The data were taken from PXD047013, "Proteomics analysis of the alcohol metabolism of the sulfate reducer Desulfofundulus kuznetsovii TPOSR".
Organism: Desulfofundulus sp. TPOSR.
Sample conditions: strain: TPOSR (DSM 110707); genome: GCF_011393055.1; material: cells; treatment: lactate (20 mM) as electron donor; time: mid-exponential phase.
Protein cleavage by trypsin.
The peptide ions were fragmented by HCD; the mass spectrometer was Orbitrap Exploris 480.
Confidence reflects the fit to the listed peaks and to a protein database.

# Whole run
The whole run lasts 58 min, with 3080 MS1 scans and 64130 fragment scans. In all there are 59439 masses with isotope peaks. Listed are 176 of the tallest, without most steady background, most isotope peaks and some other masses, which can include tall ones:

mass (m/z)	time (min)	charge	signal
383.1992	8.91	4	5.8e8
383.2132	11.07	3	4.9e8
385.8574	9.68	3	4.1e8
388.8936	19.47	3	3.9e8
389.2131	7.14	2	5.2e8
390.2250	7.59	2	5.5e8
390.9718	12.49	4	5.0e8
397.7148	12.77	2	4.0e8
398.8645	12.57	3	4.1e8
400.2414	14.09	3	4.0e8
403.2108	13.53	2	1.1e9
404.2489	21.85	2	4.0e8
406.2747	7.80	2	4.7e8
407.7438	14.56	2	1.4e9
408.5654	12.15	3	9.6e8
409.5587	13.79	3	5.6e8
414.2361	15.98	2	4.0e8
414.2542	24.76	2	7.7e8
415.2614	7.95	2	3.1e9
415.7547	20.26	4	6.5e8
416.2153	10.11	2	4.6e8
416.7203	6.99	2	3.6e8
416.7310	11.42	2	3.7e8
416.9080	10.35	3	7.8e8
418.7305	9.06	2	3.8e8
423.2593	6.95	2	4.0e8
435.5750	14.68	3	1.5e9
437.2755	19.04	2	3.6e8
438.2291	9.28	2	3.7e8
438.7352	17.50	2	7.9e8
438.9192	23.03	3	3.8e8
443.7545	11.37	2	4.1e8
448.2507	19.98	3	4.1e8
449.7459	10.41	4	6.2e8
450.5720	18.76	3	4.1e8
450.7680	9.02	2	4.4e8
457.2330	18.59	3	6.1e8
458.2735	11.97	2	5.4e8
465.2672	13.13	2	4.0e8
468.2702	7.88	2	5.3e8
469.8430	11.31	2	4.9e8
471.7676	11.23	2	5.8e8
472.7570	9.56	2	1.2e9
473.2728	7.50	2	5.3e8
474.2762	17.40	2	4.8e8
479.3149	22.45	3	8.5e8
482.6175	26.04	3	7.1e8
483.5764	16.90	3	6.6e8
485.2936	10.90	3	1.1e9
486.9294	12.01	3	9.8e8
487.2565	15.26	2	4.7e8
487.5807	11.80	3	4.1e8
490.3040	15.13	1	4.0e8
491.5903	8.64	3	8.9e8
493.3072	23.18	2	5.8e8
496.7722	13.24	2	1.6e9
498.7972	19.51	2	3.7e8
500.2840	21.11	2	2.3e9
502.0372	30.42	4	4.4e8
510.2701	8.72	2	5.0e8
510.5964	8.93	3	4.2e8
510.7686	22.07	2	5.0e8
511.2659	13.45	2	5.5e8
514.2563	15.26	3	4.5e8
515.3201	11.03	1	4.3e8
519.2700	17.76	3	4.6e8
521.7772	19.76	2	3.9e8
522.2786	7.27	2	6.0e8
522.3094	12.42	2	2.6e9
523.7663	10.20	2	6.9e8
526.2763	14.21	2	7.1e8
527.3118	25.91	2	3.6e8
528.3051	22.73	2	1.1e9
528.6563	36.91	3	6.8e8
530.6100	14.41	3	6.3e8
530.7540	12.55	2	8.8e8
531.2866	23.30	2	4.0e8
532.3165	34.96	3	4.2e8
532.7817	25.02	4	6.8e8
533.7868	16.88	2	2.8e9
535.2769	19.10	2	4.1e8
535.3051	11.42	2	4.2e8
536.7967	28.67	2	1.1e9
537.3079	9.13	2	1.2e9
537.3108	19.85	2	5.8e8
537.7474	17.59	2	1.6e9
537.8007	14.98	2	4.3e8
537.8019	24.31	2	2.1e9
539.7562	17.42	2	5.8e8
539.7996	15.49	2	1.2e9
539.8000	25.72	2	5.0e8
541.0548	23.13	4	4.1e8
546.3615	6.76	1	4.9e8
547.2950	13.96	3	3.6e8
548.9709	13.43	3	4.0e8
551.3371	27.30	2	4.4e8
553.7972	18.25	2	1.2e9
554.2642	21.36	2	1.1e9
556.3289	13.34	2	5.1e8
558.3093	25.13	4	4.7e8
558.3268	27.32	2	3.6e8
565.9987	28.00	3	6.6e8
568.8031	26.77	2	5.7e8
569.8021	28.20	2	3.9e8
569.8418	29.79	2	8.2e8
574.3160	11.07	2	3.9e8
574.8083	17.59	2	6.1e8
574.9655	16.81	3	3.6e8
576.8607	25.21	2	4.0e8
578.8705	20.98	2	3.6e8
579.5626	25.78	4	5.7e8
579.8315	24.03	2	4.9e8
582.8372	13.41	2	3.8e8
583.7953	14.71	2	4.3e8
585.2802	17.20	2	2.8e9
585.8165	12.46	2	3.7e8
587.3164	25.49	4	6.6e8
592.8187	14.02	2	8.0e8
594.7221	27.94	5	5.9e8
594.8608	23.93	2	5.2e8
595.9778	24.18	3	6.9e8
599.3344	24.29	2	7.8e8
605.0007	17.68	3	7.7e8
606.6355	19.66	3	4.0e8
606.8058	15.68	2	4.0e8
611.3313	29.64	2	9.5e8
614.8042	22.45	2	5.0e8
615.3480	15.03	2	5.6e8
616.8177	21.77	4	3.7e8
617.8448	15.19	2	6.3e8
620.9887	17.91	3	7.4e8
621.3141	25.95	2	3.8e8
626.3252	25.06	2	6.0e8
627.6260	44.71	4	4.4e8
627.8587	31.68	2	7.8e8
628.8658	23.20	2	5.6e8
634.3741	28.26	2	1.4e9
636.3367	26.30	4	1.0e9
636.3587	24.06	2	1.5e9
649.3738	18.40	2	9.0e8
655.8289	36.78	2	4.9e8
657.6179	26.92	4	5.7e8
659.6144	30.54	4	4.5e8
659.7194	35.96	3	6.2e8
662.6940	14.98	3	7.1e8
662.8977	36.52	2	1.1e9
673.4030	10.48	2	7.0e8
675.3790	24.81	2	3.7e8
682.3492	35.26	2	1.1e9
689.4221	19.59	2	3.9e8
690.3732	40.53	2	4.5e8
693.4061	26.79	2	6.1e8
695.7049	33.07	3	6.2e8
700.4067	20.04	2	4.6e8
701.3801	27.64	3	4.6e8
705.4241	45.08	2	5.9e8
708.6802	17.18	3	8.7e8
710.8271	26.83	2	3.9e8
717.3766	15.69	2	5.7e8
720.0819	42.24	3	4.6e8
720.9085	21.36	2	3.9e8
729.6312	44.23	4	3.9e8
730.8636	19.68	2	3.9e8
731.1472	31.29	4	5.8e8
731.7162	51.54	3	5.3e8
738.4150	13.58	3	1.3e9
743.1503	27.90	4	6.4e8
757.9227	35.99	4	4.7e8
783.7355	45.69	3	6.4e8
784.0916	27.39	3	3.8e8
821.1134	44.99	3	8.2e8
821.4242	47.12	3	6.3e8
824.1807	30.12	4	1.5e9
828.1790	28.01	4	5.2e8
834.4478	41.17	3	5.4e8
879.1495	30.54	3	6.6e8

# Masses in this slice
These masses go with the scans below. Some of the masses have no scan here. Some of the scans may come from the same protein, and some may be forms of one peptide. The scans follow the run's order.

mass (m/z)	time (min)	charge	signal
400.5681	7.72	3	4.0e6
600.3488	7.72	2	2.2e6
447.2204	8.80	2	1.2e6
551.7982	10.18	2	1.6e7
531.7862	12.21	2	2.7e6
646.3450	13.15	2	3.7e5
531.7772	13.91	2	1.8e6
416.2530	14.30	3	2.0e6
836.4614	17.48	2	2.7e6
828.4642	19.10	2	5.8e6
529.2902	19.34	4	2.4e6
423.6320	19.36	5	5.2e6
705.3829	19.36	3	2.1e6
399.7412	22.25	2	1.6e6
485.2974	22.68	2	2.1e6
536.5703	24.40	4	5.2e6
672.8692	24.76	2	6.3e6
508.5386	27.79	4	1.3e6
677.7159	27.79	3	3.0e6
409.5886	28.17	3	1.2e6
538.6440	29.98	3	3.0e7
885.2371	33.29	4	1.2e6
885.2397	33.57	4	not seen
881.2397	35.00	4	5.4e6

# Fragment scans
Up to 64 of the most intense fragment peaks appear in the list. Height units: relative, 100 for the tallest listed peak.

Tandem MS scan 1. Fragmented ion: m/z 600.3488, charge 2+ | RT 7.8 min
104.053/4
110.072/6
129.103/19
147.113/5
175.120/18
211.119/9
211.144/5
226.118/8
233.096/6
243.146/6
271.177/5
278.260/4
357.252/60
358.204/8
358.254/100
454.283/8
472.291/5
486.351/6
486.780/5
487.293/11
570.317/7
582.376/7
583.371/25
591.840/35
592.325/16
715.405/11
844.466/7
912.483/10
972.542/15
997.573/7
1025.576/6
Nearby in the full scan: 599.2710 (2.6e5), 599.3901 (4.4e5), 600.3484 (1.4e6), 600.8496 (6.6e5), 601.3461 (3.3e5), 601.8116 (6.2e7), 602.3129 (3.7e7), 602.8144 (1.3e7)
Rank 1: ARKEVEAQIR - firm, 99%
Source protein: Ribonuclease Y (rny, A0A1M6B8V6, Desulfofundulus thermosubterraneus)
Ion assignments: y1 at 175.12, b2-NH3 at 211.12, y2-NH3 at 271.18, y6++ at 358.20, y8++ at 486.78, y4 at 487.29, p-NH3++ at 591.84, y6 at 715.41, y7 at 844.47, b8 at 912.48, y8 at 972.54, a9 at 997.57, b9 at 1025.58

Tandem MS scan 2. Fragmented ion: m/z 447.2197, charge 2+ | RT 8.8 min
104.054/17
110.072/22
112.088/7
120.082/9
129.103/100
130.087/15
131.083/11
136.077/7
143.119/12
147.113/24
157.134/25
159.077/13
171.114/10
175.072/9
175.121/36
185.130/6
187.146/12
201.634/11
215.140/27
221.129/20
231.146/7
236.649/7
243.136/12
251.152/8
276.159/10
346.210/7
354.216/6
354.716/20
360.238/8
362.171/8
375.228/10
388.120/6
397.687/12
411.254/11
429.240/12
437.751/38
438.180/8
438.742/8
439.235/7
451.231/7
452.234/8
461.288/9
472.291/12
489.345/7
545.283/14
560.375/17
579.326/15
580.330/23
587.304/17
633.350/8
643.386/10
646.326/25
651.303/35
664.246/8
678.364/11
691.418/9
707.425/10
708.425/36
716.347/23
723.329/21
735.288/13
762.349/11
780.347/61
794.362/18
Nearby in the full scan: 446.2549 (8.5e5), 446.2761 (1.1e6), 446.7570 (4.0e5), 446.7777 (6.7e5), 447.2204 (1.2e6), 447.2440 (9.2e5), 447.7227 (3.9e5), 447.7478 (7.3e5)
Rank 1: IEEM[+15.9949]VEK - firm, 98%
Source protein: Ribonuclease Y (rny, A0A1M6B8V6, Desulfofundulus thermosubterraneus)
Ion assignments: immonium M at 104.05, y1-H2O at 129.10, y1-NH3 at 130.09, y1 at 147.11, a2 at 215.14, b2 at 243.14, y2 at 276.16, y3 at 375.23, y5-CH4SO at 587.30, y5 at 651.30, y6-CH4SO at 716.35, y6-H2O at 762.35, y6 at 780.35

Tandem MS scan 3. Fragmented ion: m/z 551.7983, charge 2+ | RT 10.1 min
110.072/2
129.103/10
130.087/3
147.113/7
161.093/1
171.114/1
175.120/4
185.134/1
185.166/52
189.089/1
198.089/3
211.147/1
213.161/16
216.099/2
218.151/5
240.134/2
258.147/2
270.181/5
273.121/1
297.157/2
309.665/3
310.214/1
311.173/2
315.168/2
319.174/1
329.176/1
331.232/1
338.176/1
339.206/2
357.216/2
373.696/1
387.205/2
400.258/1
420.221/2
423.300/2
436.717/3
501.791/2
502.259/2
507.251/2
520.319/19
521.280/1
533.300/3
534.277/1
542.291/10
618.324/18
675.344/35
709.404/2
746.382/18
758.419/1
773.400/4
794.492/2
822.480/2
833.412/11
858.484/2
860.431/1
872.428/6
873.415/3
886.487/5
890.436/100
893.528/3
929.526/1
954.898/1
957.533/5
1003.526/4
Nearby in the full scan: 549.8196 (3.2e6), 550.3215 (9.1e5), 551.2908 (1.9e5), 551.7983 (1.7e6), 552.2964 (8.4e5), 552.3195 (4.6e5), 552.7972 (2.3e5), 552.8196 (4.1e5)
Rank 1: VIGSAGPTTSGR - firm, 99%
Source protein: Fumarate hydratase subunit beta (SAMN02745219_00423, A0A1M6BK65, Desulfofundulus thermosubterraneus)
Ion assignments: internal TS-CO at 161.09, internal IG at 171.11, y1 at 175.12, a2 at 185.17, internal TS at 189.09, internal GSA-H2O at 198.09, b2 at 213.16, internal GSA at 216.10, internal IGS-H2O at 240.13, internal IGS at 258.15, b3 at 270.18, internal GSAG at 273.12, y6++ at 309.67, y3 at 319.17, y7++ at 338.18, b4-H2O at 339.21, b4 at 357.22, y8++ at 373.70, y4 at 420.22, y10-H2O++ at 436.72, y11++ at 502.26, y6 at 618.32, y7 at 675.34, y8 at 746.38, y9 at 833.41, y10-H2O at 872.43, y10-NH3 at 873.42, y10 at 890.44, y11 at 1003.53

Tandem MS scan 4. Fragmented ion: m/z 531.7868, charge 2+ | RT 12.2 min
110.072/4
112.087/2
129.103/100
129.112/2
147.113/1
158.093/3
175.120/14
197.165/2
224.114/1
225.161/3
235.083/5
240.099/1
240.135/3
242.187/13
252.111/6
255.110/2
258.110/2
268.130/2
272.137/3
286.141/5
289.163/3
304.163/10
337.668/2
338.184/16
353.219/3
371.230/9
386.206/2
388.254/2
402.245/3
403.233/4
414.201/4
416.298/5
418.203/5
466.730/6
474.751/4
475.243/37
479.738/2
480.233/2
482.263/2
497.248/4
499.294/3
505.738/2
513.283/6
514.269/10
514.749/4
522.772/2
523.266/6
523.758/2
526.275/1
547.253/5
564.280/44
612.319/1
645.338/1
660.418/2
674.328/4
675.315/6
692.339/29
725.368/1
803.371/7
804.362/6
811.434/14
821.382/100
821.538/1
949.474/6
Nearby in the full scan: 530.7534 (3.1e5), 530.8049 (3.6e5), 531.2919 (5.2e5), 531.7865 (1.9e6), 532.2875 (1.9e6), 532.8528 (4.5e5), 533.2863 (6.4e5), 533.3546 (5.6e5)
Rank 1: no reliable match

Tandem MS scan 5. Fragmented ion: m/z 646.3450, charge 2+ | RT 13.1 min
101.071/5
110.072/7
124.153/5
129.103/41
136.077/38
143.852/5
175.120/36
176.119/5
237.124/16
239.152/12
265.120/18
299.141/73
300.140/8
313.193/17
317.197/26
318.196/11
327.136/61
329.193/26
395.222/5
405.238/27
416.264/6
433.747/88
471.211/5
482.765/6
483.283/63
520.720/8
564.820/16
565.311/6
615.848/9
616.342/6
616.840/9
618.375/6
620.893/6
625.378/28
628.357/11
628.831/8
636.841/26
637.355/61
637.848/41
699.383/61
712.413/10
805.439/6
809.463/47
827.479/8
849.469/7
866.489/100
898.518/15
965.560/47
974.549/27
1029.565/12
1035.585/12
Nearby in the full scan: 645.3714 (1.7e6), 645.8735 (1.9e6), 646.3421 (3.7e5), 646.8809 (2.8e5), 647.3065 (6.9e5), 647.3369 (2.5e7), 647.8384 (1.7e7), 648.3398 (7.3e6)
Rank 1: YYVGPSPAKPGR - firm, 99%
Source protein: Fumarate hydratase subunit beta (SAMN02745219_00423, A0A1M6BK65, Desulfofundulus thermosubterraneus)
Ion assignments: immonium Y at 136.08, y1 at 175.12, a2 at 299.14, y6++ at 313.19, b2 at 327.14, y3 at 329.19, y8++ at 405.24, y9++ at 433.75, y10++ at 483.28, y11++ at 564.82, y6 at 625.38, y7 at 712.41, y8 at 809.46, y9-NH3 at 849.47, y9 at 866.49, y10 at 965.56

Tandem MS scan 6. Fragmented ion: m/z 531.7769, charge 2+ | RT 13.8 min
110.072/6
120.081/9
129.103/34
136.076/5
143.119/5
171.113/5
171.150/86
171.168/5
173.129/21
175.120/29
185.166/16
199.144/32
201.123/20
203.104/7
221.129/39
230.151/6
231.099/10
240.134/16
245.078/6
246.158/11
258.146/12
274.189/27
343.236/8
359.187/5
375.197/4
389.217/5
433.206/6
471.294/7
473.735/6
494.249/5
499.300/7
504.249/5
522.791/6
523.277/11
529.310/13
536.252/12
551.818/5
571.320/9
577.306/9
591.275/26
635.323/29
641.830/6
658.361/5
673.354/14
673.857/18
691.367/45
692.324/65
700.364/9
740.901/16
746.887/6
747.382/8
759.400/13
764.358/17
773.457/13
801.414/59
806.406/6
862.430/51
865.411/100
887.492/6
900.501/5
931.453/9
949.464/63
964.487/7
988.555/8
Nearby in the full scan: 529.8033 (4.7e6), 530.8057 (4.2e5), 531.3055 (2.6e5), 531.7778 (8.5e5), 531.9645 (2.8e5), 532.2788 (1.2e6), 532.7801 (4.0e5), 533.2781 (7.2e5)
Rank 1: ISGLTSEEAR - firm, 99%
Source protein: Ribonuclease Y (rny, A0A1M6B8V6, Desulfofundulus thermosubterraneus)
Ion assignments: a2 at 173.13, y1 at 175.12, b2 at 201.12, a3 at 230.15, b3-H2O at 240.13, y2 at 246.16, b3 at 258.15, y3 at 375.20, y5 at 591.28, y6 at 692.32, y8 at 862.43, y9-H2O at 931.45, y9 at 949.46

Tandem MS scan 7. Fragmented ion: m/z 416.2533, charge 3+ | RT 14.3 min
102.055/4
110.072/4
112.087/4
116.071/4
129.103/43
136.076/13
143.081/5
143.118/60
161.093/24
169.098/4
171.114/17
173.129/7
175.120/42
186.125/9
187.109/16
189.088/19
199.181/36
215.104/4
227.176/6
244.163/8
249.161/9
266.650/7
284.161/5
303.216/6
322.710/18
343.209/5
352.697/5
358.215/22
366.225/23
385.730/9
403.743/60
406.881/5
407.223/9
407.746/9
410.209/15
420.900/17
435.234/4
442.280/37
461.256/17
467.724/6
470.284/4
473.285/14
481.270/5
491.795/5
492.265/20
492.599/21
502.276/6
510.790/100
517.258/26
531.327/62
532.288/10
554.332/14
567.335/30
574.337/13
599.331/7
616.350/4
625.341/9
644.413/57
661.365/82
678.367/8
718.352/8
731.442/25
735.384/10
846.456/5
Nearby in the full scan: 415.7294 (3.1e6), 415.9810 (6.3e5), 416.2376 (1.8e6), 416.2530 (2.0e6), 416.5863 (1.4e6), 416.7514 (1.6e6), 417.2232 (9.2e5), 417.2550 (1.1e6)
Rank 1: LIVDGRIHPAR - good, 90%
Source protein: Ribonuclease Y (rny, A0A1M6B8V6, Desulfofundulus thermosubterraneus)
Ion assignments: immonium H at 110.07, immonium R-NH3 at 112.09, y1 at 175.12, a2 at 199.18, b2 at 227.18, y3 at 343.21, y7++ at 403.74, y8++ at 461.26, y9-NH3++ at 502.28, y9++ at 510.79, y10++ at 567.34

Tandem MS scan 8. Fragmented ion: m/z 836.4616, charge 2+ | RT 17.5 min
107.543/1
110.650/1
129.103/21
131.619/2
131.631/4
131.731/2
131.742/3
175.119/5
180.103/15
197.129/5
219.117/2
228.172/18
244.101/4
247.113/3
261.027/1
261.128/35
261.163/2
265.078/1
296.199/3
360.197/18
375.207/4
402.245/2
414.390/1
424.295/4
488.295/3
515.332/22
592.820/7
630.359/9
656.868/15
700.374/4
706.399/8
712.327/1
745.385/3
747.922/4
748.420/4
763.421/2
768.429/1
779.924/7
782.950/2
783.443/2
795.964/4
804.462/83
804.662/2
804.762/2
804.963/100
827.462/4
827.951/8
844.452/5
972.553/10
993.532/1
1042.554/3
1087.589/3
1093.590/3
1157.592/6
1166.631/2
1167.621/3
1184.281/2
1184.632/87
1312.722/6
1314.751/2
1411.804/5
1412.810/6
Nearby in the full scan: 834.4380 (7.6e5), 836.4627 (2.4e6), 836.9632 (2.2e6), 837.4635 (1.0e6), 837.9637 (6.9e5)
Rank 1: IM[+15.9949]VKPDKVDDLGAVR - firm, 99%
Source protein: Ribonuclease Y (rny, A0A1M6B8V6, Desulfofundulus thermosubterraneus)
Ion assignments: y1 at 175.12, b2-CH4SO at 197.13, internal M[+15.9949]V-CO at 219.12, internal VK at 228.17, internal M[+15.9949]V at 247.11, b2 at 261.13, b3-CH4SO at 296.20, b3 at 360.20, internal M[+15.9949]VK at 375.21, y4 at 402.25, b4-CH4SO at 424.30, b4 at 488.30, y5 at 515.33, y11++ at 592.82, y6 at 630.36, y12++ at 656.87, b6 at 700.37, y13++ at 706.40, y7 at 745.39, y14-CH4SO++ at 747.92, y14-CH4SO++ 13C at 748.42, y14++ at 779.92, p-CH4SO++ at 804.46, p-CH4SO++ 13C at 804.96, p-H2O++ at 827.46, p-NH3++ at 827.95, y8 at 844.45, y9 at 972.55, b9 at 1042.55, y10 at 1087.59, b10-CH4SO at 1093.59, b10 at 1157.59, y11-H2O at 1166.63, y11-NH3 at 1167.62, y11 at 1184.63, y12 at 1312.72, y13 at 1411.80, y13 13C at 1412.81

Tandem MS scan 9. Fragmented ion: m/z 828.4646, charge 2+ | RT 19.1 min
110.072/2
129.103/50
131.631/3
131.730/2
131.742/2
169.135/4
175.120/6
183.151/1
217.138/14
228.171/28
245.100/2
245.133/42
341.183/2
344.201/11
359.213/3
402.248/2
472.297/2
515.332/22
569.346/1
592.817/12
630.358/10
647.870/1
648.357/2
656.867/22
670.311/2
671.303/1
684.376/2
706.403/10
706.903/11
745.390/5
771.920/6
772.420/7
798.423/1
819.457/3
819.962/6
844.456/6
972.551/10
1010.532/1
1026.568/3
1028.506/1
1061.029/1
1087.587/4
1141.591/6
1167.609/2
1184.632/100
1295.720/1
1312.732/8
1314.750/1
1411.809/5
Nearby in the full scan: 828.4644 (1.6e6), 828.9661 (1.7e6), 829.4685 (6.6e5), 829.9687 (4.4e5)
Compared with scan 8, the neutral mass is about 15.99 Da lighter. The peaks in common include that scan's y9, y10, y11, y11++, y12, y12++, y13 and y13++. Moved by the same mass: that scan's b2 to 245.13, b3 to 344.20, b4 to 472.30, b6 to 684.38, b9 to 1026.57.
Rank 1: IMVKPDKVDDLGAVR - firm, 99%
Source protein: Ribonuclease Y (rny, A0A1M6B8V6, Desulfofundulus thermosubterraneus)
Ion assignments: y1 at 175.12, a2 at 217.14, internal VK at 228.17, b2 at 245.13, internal KPD at 341.18, b3 at 344.20, internal MVK at 359.21, y4 at 402.25, b4 at 472.30, y5 at 515.33, b5 at 569.35, y11++ at 592.82, y6 at 630.36, y12-NH3++ at 648.36, y12++ at 656.87, internal PDKVDD at 670.31, b6 at 684.38, y13++ at 706.40, y13++ 13C at 706.90, y7 at 745.39, y14++ at 771.92, y14++ 13C at 772.42, p-H2O++ at 819.46, y8 at 844.46, y9 at 972.55, b9 at 1026.57, y10 at 1087.59, b10 at 1141.59, y11-NH3 at 1167.61, y11 at 1184.63, y12 at 1312.73, y13 at 1411.81

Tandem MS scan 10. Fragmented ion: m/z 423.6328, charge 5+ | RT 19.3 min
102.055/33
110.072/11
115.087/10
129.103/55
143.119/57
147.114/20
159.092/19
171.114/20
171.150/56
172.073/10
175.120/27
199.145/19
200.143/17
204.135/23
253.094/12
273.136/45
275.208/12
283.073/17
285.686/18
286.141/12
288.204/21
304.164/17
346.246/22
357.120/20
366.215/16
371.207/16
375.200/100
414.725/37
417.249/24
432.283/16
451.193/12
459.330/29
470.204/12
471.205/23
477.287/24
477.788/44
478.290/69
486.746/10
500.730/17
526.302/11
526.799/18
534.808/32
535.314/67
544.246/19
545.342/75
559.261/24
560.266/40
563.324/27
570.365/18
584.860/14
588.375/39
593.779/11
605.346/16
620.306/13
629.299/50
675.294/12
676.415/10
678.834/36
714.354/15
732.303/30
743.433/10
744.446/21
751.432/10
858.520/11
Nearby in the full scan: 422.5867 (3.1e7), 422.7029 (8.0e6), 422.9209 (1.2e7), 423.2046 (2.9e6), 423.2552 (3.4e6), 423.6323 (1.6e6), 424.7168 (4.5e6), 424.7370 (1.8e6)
Rank 1: AVDHEVEGPHVSIGVELAKK - good, 90%
Source protein: Ribonuclease Y (rny, A0A1M6B8V6, Desulfofundulus thermosubterraneus)
Ion assignments: immonium E at 102.06, immonium H at 110.07, y1-H2O at 129.10, a2 at 143.12, y1 at 147.11, b2 at 171.11, y2 at 275.21, y5-H2O++ at 285.69, b3 at 286.14, y3 at 346.25, y4 at 459.33, y5-H2O at 570.37, y5 at 588.38, b12++ at 629.30, b14++ at 714.35

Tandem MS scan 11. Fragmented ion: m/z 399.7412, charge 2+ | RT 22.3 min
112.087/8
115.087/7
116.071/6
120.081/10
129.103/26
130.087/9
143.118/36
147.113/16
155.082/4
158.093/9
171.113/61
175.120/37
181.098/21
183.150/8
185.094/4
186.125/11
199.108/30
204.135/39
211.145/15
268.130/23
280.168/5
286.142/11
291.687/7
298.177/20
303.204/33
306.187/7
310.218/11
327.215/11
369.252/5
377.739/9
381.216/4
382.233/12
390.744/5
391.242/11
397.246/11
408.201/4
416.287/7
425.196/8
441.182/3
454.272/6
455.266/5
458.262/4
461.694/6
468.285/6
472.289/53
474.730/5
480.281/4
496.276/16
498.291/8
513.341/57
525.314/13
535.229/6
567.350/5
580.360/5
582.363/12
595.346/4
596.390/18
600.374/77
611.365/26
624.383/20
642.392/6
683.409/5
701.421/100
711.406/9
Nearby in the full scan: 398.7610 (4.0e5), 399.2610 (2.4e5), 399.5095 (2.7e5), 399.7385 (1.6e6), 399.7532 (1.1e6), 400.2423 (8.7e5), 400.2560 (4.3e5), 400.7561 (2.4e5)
Rank 1: not identified

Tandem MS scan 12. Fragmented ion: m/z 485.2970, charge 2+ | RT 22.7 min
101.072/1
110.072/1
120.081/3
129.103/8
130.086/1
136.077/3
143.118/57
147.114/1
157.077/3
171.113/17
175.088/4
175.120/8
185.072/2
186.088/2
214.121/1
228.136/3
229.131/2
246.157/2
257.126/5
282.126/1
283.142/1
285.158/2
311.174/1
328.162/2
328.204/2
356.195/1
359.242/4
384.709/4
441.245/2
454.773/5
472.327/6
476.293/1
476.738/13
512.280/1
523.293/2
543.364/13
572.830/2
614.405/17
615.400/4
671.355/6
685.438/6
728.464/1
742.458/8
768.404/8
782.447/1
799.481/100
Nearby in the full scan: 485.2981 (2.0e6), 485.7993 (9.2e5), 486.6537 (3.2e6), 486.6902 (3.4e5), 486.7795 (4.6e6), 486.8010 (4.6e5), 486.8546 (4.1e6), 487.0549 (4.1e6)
Rank 1: AVGGAAALLAR - fair, 70%; or AVGGAAALIAR - speculative, 30%
Source protein: Fumarate hydratase subunit beta (SAMN02745219_00423, A0A1M6BK65, Desulfofundulus thermosubterraneus)
Ion assignments, taking the likeliest candidate: a2 at 143.12, b2 at 171.11, y1 at 175.12, internal GGA at 186.09, internal VGG at 214.12, b3 at 228.14, y2-NH3 at 229.13, y2 at 246.16, internal GGAA at 257.13, b4 at 285.16, b5 at 356.20, y3 at 359.24, y4 at 472.33, p-H2O++ at 476.29, y5 at 543.36, y6 at 614.41, y7 at 685.44, y8 at 742.46, y9 at 799.48

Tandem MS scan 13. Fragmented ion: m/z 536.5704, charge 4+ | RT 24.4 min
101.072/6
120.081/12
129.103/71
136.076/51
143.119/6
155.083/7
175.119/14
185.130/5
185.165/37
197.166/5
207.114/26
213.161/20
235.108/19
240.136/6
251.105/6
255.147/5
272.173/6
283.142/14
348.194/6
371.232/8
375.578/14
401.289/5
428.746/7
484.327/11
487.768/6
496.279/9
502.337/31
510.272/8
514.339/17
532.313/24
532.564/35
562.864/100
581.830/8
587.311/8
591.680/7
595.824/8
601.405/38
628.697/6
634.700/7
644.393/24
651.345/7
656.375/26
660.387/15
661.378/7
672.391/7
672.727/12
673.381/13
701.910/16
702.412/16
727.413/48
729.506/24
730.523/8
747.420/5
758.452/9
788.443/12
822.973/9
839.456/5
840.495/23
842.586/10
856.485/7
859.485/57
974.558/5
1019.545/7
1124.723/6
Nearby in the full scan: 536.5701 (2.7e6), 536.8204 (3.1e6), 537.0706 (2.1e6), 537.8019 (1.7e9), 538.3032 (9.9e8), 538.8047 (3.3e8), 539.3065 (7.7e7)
Rank 1: KIEKELDYPGQIKVTIIR - firm, 99%
Source protein: Ribonuclease Y (rny, A0A1M6B8V6, Desulfofundulus thermosubterraneus)
Ion assignments: immonium Q at 101.07, immonium Y at 136.08, internal PG at 155.08, y1 at 175.12, internal PGQ at 283.14, b3 at 371.23, y10+++ at 375.58, y3 at 401.29, b7++ at 428.75, y4-H2O at 484.33, y4 at 502.34, b8++ at 510.27, y9++ at 514.34, p-NH3++++ at 532.31, p-NH3++++ 13C at 532.56, y10++ at 562.86, b10++ at 587.31, y15+++ at 591.68, y5 at 601.41, y16+++ at 634.70, y11++ at 644.39, b11++ at 651.35, y17+++ at 672.39, y17+++ 13C at 672.73, y12++ at 701.91, y12++ 13C at 702.41, y6 at 729.51, y13++ at 758.45, y14++ at 822.97, b7-NH3 at 839.46, y7 at 842.59, b7 at 856.49, b8 at 1019.55, y10 at 1124.72

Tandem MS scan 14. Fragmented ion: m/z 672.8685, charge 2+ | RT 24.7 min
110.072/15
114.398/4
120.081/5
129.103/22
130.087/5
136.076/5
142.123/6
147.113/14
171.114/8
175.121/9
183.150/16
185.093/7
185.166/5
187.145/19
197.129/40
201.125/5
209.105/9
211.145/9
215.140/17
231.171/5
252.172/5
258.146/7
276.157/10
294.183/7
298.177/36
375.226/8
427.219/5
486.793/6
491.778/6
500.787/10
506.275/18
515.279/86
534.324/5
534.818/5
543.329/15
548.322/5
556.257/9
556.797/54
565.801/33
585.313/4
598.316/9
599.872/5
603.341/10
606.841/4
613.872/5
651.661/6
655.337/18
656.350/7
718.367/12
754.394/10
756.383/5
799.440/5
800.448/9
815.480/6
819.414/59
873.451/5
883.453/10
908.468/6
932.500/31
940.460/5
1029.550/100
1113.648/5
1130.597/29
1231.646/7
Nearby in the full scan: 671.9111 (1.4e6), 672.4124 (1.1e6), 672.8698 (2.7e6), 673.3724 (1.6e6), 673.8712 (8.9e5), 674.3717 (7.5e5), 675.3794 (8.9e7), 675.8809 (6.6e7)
Rank 1: LTTPLTDEVVEK - firm, 99%
Source protein: Fumarate hydratase subunit beta (SAMN02745219_00423, A0A1M6BK65, Desulfofundulus thermosubterraneus)
Ion assignments: y1-H2O at 129.10, y1-NH3 at 130.09, y1 at 147.11, internal PL-CO at 183.15, a2 at 187.15, b2-H2O at 197.13, internal PL at 211.15, b2 at 215.14, y2-H2O at 258.15, y2 at 276.16, b3-H2O at 298.18, y3 at 375.23, internal PLTD at 427.22, y9-H2O++ at 506.28, y9++ at 515.28, y10-H2O++ at 556.80, y10++ at 565.80, y5 at 603.34, internal PLTDEV at 655.34, y6 at 718.37, y7 at 819.41, y8 at 932.50, y9 at 1029.55, y10 at 1130.60, y11 at 1231.65

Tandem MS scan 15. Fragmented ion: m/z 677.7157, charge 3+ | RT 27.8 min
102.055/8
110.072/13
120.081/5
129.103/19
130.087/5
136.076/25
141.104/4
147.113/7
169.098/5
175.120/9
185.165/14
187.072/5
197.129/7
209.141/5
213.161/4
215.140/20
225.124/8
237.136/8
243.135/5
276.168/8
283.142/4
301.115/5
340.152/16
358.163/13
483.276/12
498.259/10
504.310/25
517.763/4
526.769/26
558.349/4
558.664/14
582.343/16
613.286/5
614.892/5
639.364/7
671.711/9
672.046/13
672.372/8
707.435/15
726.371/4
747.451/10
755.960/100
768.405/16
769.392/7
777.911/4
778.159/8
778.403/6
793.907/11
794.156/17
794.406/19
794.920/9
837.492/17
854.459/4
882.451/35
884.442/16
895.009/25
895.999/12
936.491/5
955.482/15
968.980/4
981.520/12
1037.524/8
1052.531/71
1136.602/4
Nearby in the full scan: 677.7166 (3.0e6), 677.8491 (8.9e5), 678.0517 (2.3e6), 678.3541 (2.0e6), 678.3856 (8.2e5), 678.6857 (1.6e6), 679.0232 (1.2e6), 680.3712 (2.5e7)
Rank 1: ELDYPGQIKVTIIRETR - firm, 99%
Source protein: Ribonuclease Y (rny, A0A1M6B8V6, Desulfofundulus thermosubterraneus)
Ion assignments: a1 at 102.06, immonium Y at 136.08, y1 at 175.12, a2 at 215.14, b2-H2O at 225.12, b2 at 243.14, y2 at 276.17, internal PGQ at 283.14, b3-H2O at 340.15, b3 at 358.16, y9++ at 558.35, y14+++ at 558.66, y10++ at 614.89, p-H2O+++ at 671.71, p-NH3+++ at 672.05, y12++ at 707.44, y13-NH3++ at 747.45, y13++ at 755.96, y14++ at 837.49, y15++ at 895.01

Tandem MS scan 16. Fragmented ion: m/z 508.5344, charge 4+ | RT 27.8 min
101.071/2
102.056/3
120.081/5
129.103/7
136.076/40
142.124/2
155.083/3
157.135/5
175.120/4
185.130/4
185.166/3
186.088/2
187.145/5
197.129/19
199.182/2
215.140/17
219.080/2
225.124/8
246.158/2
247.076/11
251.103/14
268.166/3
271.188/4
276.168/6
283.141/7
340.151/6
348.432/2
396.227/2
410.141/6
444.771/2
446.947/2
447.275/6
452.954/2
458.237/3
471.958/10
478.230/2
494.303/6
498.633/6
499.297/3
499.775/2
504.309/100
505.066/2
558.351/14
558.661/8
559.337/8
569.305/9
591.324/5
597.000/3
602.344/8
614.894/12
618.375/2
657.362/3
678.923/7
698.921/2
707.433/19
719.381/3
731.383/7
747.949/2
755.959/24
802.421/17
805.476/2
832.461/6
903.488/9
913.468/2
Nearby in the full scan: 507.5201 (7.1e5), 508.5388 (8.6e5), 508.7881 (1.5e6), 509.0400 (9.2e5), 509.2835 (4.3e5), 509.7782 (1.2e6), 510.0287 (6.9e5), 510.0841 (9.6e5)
The same neutral mass as scan 15, at another charge and at about the same time. Recurring here: scan 15's y1, y2, y9++, y10++, y12++, y13++ and y14+++.
Rank 1: ELDYPGQIKVTIIRETR - good, 90%
Source protein: Ribonuclease Y (rny, A0A1M6B8V6, Desulfofundulus thermosubterraneus)
Ion assignments: immonium Q at 101.07, a1 at 102.06, immonium Y at 136.08, internal PG at 155.08, y1 at 175.12, internal GQ at 186.09, a2 at 215.14, b2-H2O at 225.12, y2 at 276.17, internal PGQ at 283.14, b3-H2O at 340.15, internal PGQI at 396.23, y7++ at 444.77, y11+++ at 452.95, y12+++ at 471.96, y8++ at 494.30, y13+++ at 504.31, y9++ at 558.35, y14+++ at 558.66, y15+++ at 597.00, y10++ at 614.89, y11++ at 678.92, y12-NH3++ at 698.92, y12++ at 707.43, y13++ at 755.96

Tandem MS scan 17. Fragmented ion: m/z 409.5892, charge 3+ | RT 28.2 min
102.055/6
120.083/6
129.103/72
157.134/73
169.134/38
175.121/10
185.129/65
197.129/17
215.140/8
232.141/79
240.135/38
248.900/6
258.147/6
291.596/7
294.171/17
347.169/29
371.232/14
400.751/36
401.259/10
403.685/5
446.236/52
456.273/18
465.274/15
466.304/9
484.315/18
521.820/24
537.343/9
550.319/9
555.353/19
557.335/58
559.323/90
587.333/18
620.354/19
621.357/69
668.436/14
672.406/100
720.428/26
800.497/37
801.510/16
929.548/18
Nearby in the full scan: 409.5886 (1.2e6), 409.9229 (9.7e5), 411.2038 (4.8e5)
Rank 1: IALEKLIVDGR - firm, 99%
Source protein: Ribonuclease Y (rny, A0A1M6B8V6, Desulfofundulus thermosubterraneus)
Ion assignments: immonium E at 102.06, a2 at 157.13, y1 at 175.12, b2 at 185.13, y2 at 232.14, internal EK-H2O at 240.14, internal EK at 258.15, y3 at 347.17, internal LEK at 371.23, y7++ at 400.75, y4 at 446.24, y8-H2O++ at 456.27, y8++ at 465.27, internal LEKL at 484.32, y9++ at 521.82, b5-H2O at 537.34, b5 at 555.35, y10++ at 557.34, y5 at 559.32, b6 at 668.44, y6 at 672.41, y7 at 800.50, y8 at 929.55

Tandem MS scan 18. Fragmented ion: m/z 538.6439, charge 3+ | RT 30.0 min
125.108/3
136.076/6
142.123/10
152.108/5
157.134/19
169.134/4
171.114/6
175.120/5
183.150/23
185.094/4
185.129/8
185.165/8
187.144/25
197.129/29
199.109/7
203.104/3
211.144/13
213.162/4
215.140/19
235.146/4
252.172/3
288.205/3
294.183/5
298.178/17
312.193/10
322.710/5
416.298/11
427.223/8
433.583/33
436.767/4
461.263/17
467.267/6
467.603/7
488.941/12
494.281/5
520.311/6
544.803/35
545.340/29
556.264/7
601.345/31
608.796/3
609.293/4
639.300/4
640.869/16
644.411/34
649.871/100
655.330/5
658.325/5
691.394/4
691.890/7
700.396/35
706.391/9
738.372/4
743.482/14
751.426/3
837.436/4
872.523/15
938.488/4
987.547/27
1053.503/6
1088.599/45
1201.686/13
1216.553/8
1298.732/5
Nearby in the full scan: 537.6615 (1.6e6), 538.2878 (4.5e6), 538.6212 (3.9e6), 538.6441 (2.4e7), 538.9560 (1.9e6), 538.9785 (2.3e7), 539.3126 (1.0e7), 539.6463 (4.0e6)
Relative to scan 14, this peptide measures about 269.19 Da heavier. Shared peaks include that scan's b2. Shifted by that mass: scan 14's y1 to 416.30 (y3 here), y2 to 545.34 (y4 here), y3 to 644.41 (y5 here), y5 to 872.52 (y7 here), y6 to 987.55 (y8 here).
Rank 1: LTTPLTDEVVEKLR - firm, 99%
Source protein: Fumarate hydratase subunit beta (SAMN02745219_00423, A0A1M6BK65, Desulfofundulus thermosubterraneus)
Ion assignments: internal TP-CO at 171.11, y1 at 175.12, internal PL-CO at 183.15, internal TT-H2O at 185.09, a2 at 187.14, b2-H2O at 197.13, internal TP at 199.11, internal TT at 203.10, internal PL at 211.14, b2 at 215.14, y2 at 288.21, internal TPL-H2O at 294.18, b3-H2O at 298.18, internal TPL at 312.19, y5++ at 322.71, y3 at 416.30, internal PLTD at 427.22, y11+++ at 433.58, y7++ at 436.77, y12+++ at 467.27, y12+++ 13C at 467.60, y8++ at 494.28, y9++ at 544.80, y4 at 545.34, internal PLTDE at 556.26, y10++ at 601.35, y11-H2O++ at 640.87, y5 at 644.41, y11++ at 649.87, internal PLTDEV at 655.33, y12-H2O++ at 691.39, y12-NH3++ at 691.89, y12++ at 700.40, y6 at 743.48, y7 at 872.52, y8 at 987.55, y9 at 1088.60, y10 at 1201.69, y11 at 1298.73
Probable second peptide in the scan: ALIVYDTMWGSTKK (3+), giving b2 at 185.13, y5 at 520.31, y6 at 706.39, y7 at 837.44, y9 at 1053.50

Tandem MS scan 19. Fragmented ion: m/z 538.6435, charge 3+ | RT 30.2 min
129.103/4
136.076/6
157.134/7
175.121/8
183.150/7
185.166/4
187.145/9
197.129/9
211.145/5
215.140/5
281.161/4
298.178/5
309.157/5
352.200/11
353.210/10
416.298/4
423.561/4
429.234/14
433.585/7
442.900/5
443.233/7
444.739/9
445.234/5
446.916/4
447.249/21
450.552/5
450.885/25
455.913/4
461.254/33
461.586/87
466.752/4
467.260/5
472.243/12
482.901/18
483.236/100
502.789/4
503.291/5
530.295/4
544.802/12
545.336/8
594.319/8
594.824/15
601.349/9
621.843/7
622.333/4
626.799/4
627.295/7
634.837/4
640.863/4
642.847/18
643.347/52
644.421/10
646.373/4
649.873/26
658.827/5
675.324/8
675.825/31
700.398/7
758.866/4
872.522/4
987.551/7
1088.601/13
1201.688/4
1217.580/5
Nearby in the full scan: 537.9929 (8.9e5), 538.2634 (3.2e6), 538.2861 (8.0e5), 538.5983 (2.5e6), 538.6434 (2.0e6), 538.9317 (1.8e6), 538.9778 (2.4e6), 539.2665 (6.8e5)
The same precursor as scan 18 and at about the same time. Recurring here: that scan's y8, y9, y9++, y10, y10++, y11++, y11+++ and y12++.
Rank 1: LTTPLTDEVVEKLR - firm, 99%
Source protein: Fumarate hydratase subunit beta (SAMN02745219_00423, A0A1M6BK65, Desulfofundulus thermosubterraneus)
Ion assignments: y1 at 175.12, a2 at 187.15, b2-H2O at 197.13, b2 at 215.14, b3-H2O at 298.18, y3 at 416.30, y11+++ at 433.59, y9++ at 544.80, y4 at 545.34, y10++ at 601.35, y11-H2O++ at 640.86, y5 at 644.42, y11++ at 649.87, y12++ at 700.40, y7 at 872.52, y8 at 987.55, y9 at 1088.60, y10 at 1201.69

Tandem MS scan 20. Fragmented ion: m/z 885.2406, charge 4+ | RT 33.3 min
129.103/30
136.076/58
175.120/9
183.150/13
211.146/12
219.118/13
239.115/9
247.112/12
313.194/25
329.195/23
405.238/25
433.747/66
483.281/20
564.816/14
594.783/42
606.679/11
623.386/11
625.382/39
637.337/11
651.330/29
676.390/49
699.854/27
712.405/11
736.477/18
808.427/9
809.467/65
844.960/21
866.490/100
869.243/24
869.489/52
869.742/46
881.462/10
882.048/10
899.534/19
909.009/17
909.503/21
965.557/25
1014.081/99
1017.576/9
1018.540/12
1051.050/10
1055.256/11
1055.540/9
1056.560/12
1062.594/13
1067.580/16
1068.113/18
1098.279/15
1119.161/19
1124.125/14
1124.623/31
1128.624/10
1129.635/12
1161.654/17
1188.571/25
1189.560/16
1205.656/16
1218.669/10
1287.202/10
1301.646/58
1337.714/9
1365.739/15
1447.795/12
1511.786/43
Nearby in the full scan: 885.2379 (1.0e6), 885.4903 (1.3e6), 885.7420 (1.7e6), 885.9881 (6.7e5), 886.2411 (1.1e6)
Compared with scan 5, the neutral mass is about 2246.26 Da heavier. Recurring here: that scan's y7, y8, y8++, y9, y9++, y10, y10++ and y11++.
Rank 1: M[+15.9949]VELLDRGEELPIPIKGQVIYYVGPSPAKPGR - firm, 99%
Source protein: Fumarate hydratase subunit beta (SAMN02745219_00423, A0A1M6BK65, Desulfofundulus thermosubterraneus)
Ion assignments: immonium Y at 136.08, y1 at 175.12, internal LP-CO at 183.15, internal LP at 211.15, a2 at 219.12, b2 at 247.11, y6++ at 313.19, y3 at 329.20, y8++ at 405.24, y9++ at 433.75, y10++ at 483.28, y11++ at 564.82, b10++ at 594.78, internal PIKGQV at 623.39, y6 at 625.38, y12-H2O++ at 637.34, b11++ at 651.33, y19+++ at 676.39, b12++ at 699.85, y7 at 712.41, y8 at 809.47, y16++ at 844.96, y9 at 866.49, p-CH4SO++++ at 869.24, p-CH4SO++++ 13C at 869.49, p-CH4SO++++ 13C2 at 869.74, y17++ at 909.01, y17++ 13C at 909.50, y10 at 965.56, y19++ at 1014.08, b19++ at 1067.58, y21++ at 1119.16, b20++ at 1124.13, b20++ 13C at 1124.62, y11 at 1128.62, y11 13C at 1129.64, b10 at 1188.57, b21++ at 1205.66, b22++ at 1287.20, b11 at 1301.65, b13-CH4SO at 1447.80, b13 at 1511.79

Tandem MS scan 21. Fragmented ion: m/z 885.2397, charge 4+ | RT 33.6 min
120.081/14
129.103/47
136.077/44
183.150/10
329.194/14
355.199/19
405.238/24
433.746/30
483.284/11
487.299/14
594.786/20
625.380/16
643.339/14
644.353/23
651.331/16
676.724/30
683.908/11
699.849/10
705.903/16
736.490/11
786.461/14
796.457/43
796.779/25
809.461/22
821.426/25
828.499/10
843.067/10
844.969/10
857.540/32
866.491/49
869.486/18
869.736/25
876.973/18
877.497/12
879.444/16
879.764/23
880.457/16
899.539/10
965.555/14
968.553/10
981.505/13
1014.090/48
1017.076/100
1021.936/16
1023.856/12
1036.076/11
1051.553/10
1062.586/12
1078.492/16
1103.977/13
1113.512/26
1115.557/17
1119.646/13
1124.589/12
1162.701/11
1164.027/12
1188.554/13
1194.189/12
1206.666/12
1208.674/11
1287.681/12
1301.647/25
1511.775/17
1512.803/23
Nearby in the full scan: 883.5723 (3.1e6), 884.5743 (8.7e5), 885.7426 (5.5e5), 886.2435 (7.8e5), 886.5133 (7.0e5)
The same precursor as scan 20 and at about the same time. The peaks in common include scan 20's y8, y8++, y9, y9++, y10, y10++, y16++ and y19++.
Rank 1: M[+15.9949]VELLDRGEELPIPIKGQVIYYVGPSPAKPGR - good, 90%
Source protein: Fumarate hydratase subunit beta (SAMN02745219_00423, A0A1M6BK65, Desulfofundulus thermosubterraneus)
Ion assignments: immonium Y at 136.08, y3 at 329.19, y8++ at 405.24, y9++ at 433.75, y10++ at 483.28, b10++ at 594.79, y6 at 625.38, b11++ at 651.33, b12++ at 699.85, y8 at 809.46, y16++ at 844.97, y9 at 866.49, y10 at 965.56, y19++ at 1014.09, b10 at 1188.55, b11 at 1301.65, b13 at 1511.78

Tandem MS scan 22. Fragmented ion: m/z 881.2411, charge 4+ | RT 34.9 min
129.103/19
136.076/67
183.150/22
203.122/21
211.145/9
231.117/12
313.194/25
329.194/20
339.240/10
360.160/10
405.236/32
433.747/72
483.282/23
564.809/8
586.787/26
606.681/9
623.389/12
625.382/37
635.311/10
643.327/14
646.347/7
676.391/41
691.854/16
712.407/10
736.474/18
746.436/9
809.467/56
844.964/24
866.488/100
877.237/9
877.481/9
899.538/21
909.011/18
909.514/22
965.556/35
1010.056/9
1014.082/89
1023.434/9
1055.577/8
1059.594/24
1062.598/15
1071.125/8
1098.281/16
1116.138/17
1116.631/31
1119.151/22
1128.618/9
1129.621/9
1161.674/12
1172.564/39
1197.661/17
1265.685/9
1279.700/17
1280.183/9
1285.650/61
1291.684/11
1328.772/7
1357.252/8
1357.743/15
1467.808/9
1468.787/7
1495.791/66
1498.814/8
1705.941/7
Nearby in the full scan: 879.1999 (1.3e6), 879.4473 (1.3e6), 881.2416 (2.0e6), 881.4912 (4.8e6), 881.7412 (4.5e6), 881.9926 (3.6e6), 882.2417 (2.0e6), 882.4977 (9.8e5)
Compared with scan 21, this peptide measures about 15.99 Da lighter. The peaks in common include scan 21's y8, y8++, y9, y9++, y10, y10++, y16++ and y19++. Moved by the same mass, divided by the ion's charge: that scan's b10 to 1172.56, b10++ to 586.79, b11 to 1285.65, b11++ to 643.33, b12++ to 691.85.
Rank 1: MVELLDRGEELPIPIKGQVIYYVGPSPAKPGR - firm, 99%
Source protein: Fumarate hydratase subunit beta (SAMN02745219_00423, A0A1M6BK65, Desulfofundulus thermosubterraneus)
Ion assignments: immonium Y at 136.08, internal LP-CO at 183.15, a2 at 203.12, internal LP at 211.15, b2 at 231.12, y6++ at 313.19, y3 at 329.19, internal PIK at 339.24, b3 at 360.16, y8++ at 405.24, y9++ at 433.75, y10++ at 483.28, y11++ at 564.81, b10++ at 586.79, internal PIKGQV at 623.39, y6 at 625.38, b11++ at 643.33, y12++ at 646.35, y19+++ at 676.39, b12++ at 691.85, y7 at 712.41, y21+++ at 746.44, y8 at 809.47, y16++ at 844.96, y9 at 866.49, y17++ at 909.01, y17++ 13C at 909.51, y10 at 965.56, b18++ at 1010.06, y19++ at 1014.08, b19++ at 1059.59, b20++ at 1116.14, b20++ 13C at 1116.63, y21++ at 1119.15, y11 at 1128.62, y11 13C at 1129.62, b10 at 1172.56, b21++ at 1197.66, b11 at 1285.65, y12 at 1291.68, b24++ at 1357.25, b24++ 13C at 1357.74, b13 at 1495.79, b15 at 1705.94

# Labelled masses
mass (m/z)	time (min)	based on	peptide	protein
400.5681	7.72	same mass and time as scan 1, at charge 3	ARKEVEAQIR	rny
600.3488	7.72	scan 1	ARKEVEAQIR	rny
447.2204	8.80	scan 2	IEEM[+15.9949]VEK	rny
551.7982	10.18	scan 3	VIGSAGPTTSGR	Fumarate hydratase subunit beta (A0A1M6BK65)
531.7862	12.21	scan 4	unlabelled	-
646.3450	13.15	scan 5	YYVGPSPAKPGR	Fumarate hydratase subunit beta (A0A1M6BK65)
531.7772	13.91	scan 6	ISGLTSEEAR	rny
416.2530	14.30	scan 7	LIVDGRIHPAR	rny
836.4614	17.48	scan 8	IM[+15.9949]VKPDKVDDLGAVR	rny
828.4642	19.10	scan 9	IMVKPDKVDDLGAVR	rny
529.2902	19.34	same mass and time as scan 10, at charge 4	AVDHEVEGPHVSIGVELAKK	rny
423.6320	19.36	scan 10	AVDHEVEGPHVSIGVELAKK	rny
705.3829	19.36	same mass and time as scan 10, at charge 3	AVDHEVEGPHVSIGVELAKK	rny
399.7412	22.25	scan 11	unlabelled	-
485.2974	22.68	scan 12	AVGGAAALLAR (I or L uncertain)	Fumarate hydratase subunit beta (A0A1M6BK65)
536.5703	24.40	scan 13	KIEKELDYPGQIKVTIIR	rny
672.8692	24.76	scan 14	LTTPLTDEVVEK	Fumarate hydratase subunit beta (A0A1M6BK65)
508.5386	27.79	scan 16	ELDYPGQIKVTIIRETR	rny
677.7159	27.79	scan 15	ELDYPGQIKVTIIRETR	rny
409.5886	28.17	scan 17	IALEKLIVDGR	rny
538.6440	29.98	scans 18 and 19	LTTPLTDEVVEKLR	Fumarate hydratase subunit beta (A0A1M6BK65)
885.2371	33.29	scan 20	M[+15.9949]VELLDRGEELPIPIKGQVIYYVGPSPAKPGR	Fumarate hydratase subunit beta (A0A1M6BK65)
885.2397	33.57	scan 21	M[+15.9949]VELLDRGEELPIPIKGQVIYYVGPSPAKPGR	Fumarate hydratase subunit beta (A0A1M6BK65)
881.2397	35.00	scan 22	MVELLDRGEELPIPIKGQVIYYVGPSPAKPGR	Fumarate hydratase subunit beta (A0A1M6BK65)

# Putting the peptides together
- Scans 1, 2, 6, 7, 8, 9, 10, 13, 15, 16 and 17: 9 peptides of Ribonuclease Y (rny, A0A1M6B8V6, Desulfofundulus thermosubterraneus). These scans cover residues 139-148, 260-292, 365-384, 464-478 and 486-506 of its 512 residues.
- Scans 3, 5, 12, 14, 18, 19, 20, 21 and 22: 6 peptides of Fumarate hydratase subunit beta (SAMN02745219_00423, A0A1M6BK65, Desulfofundulus thermosubterraneus). These scans cover residues 6-19, 41-84 and 124-134 of its 184 residues.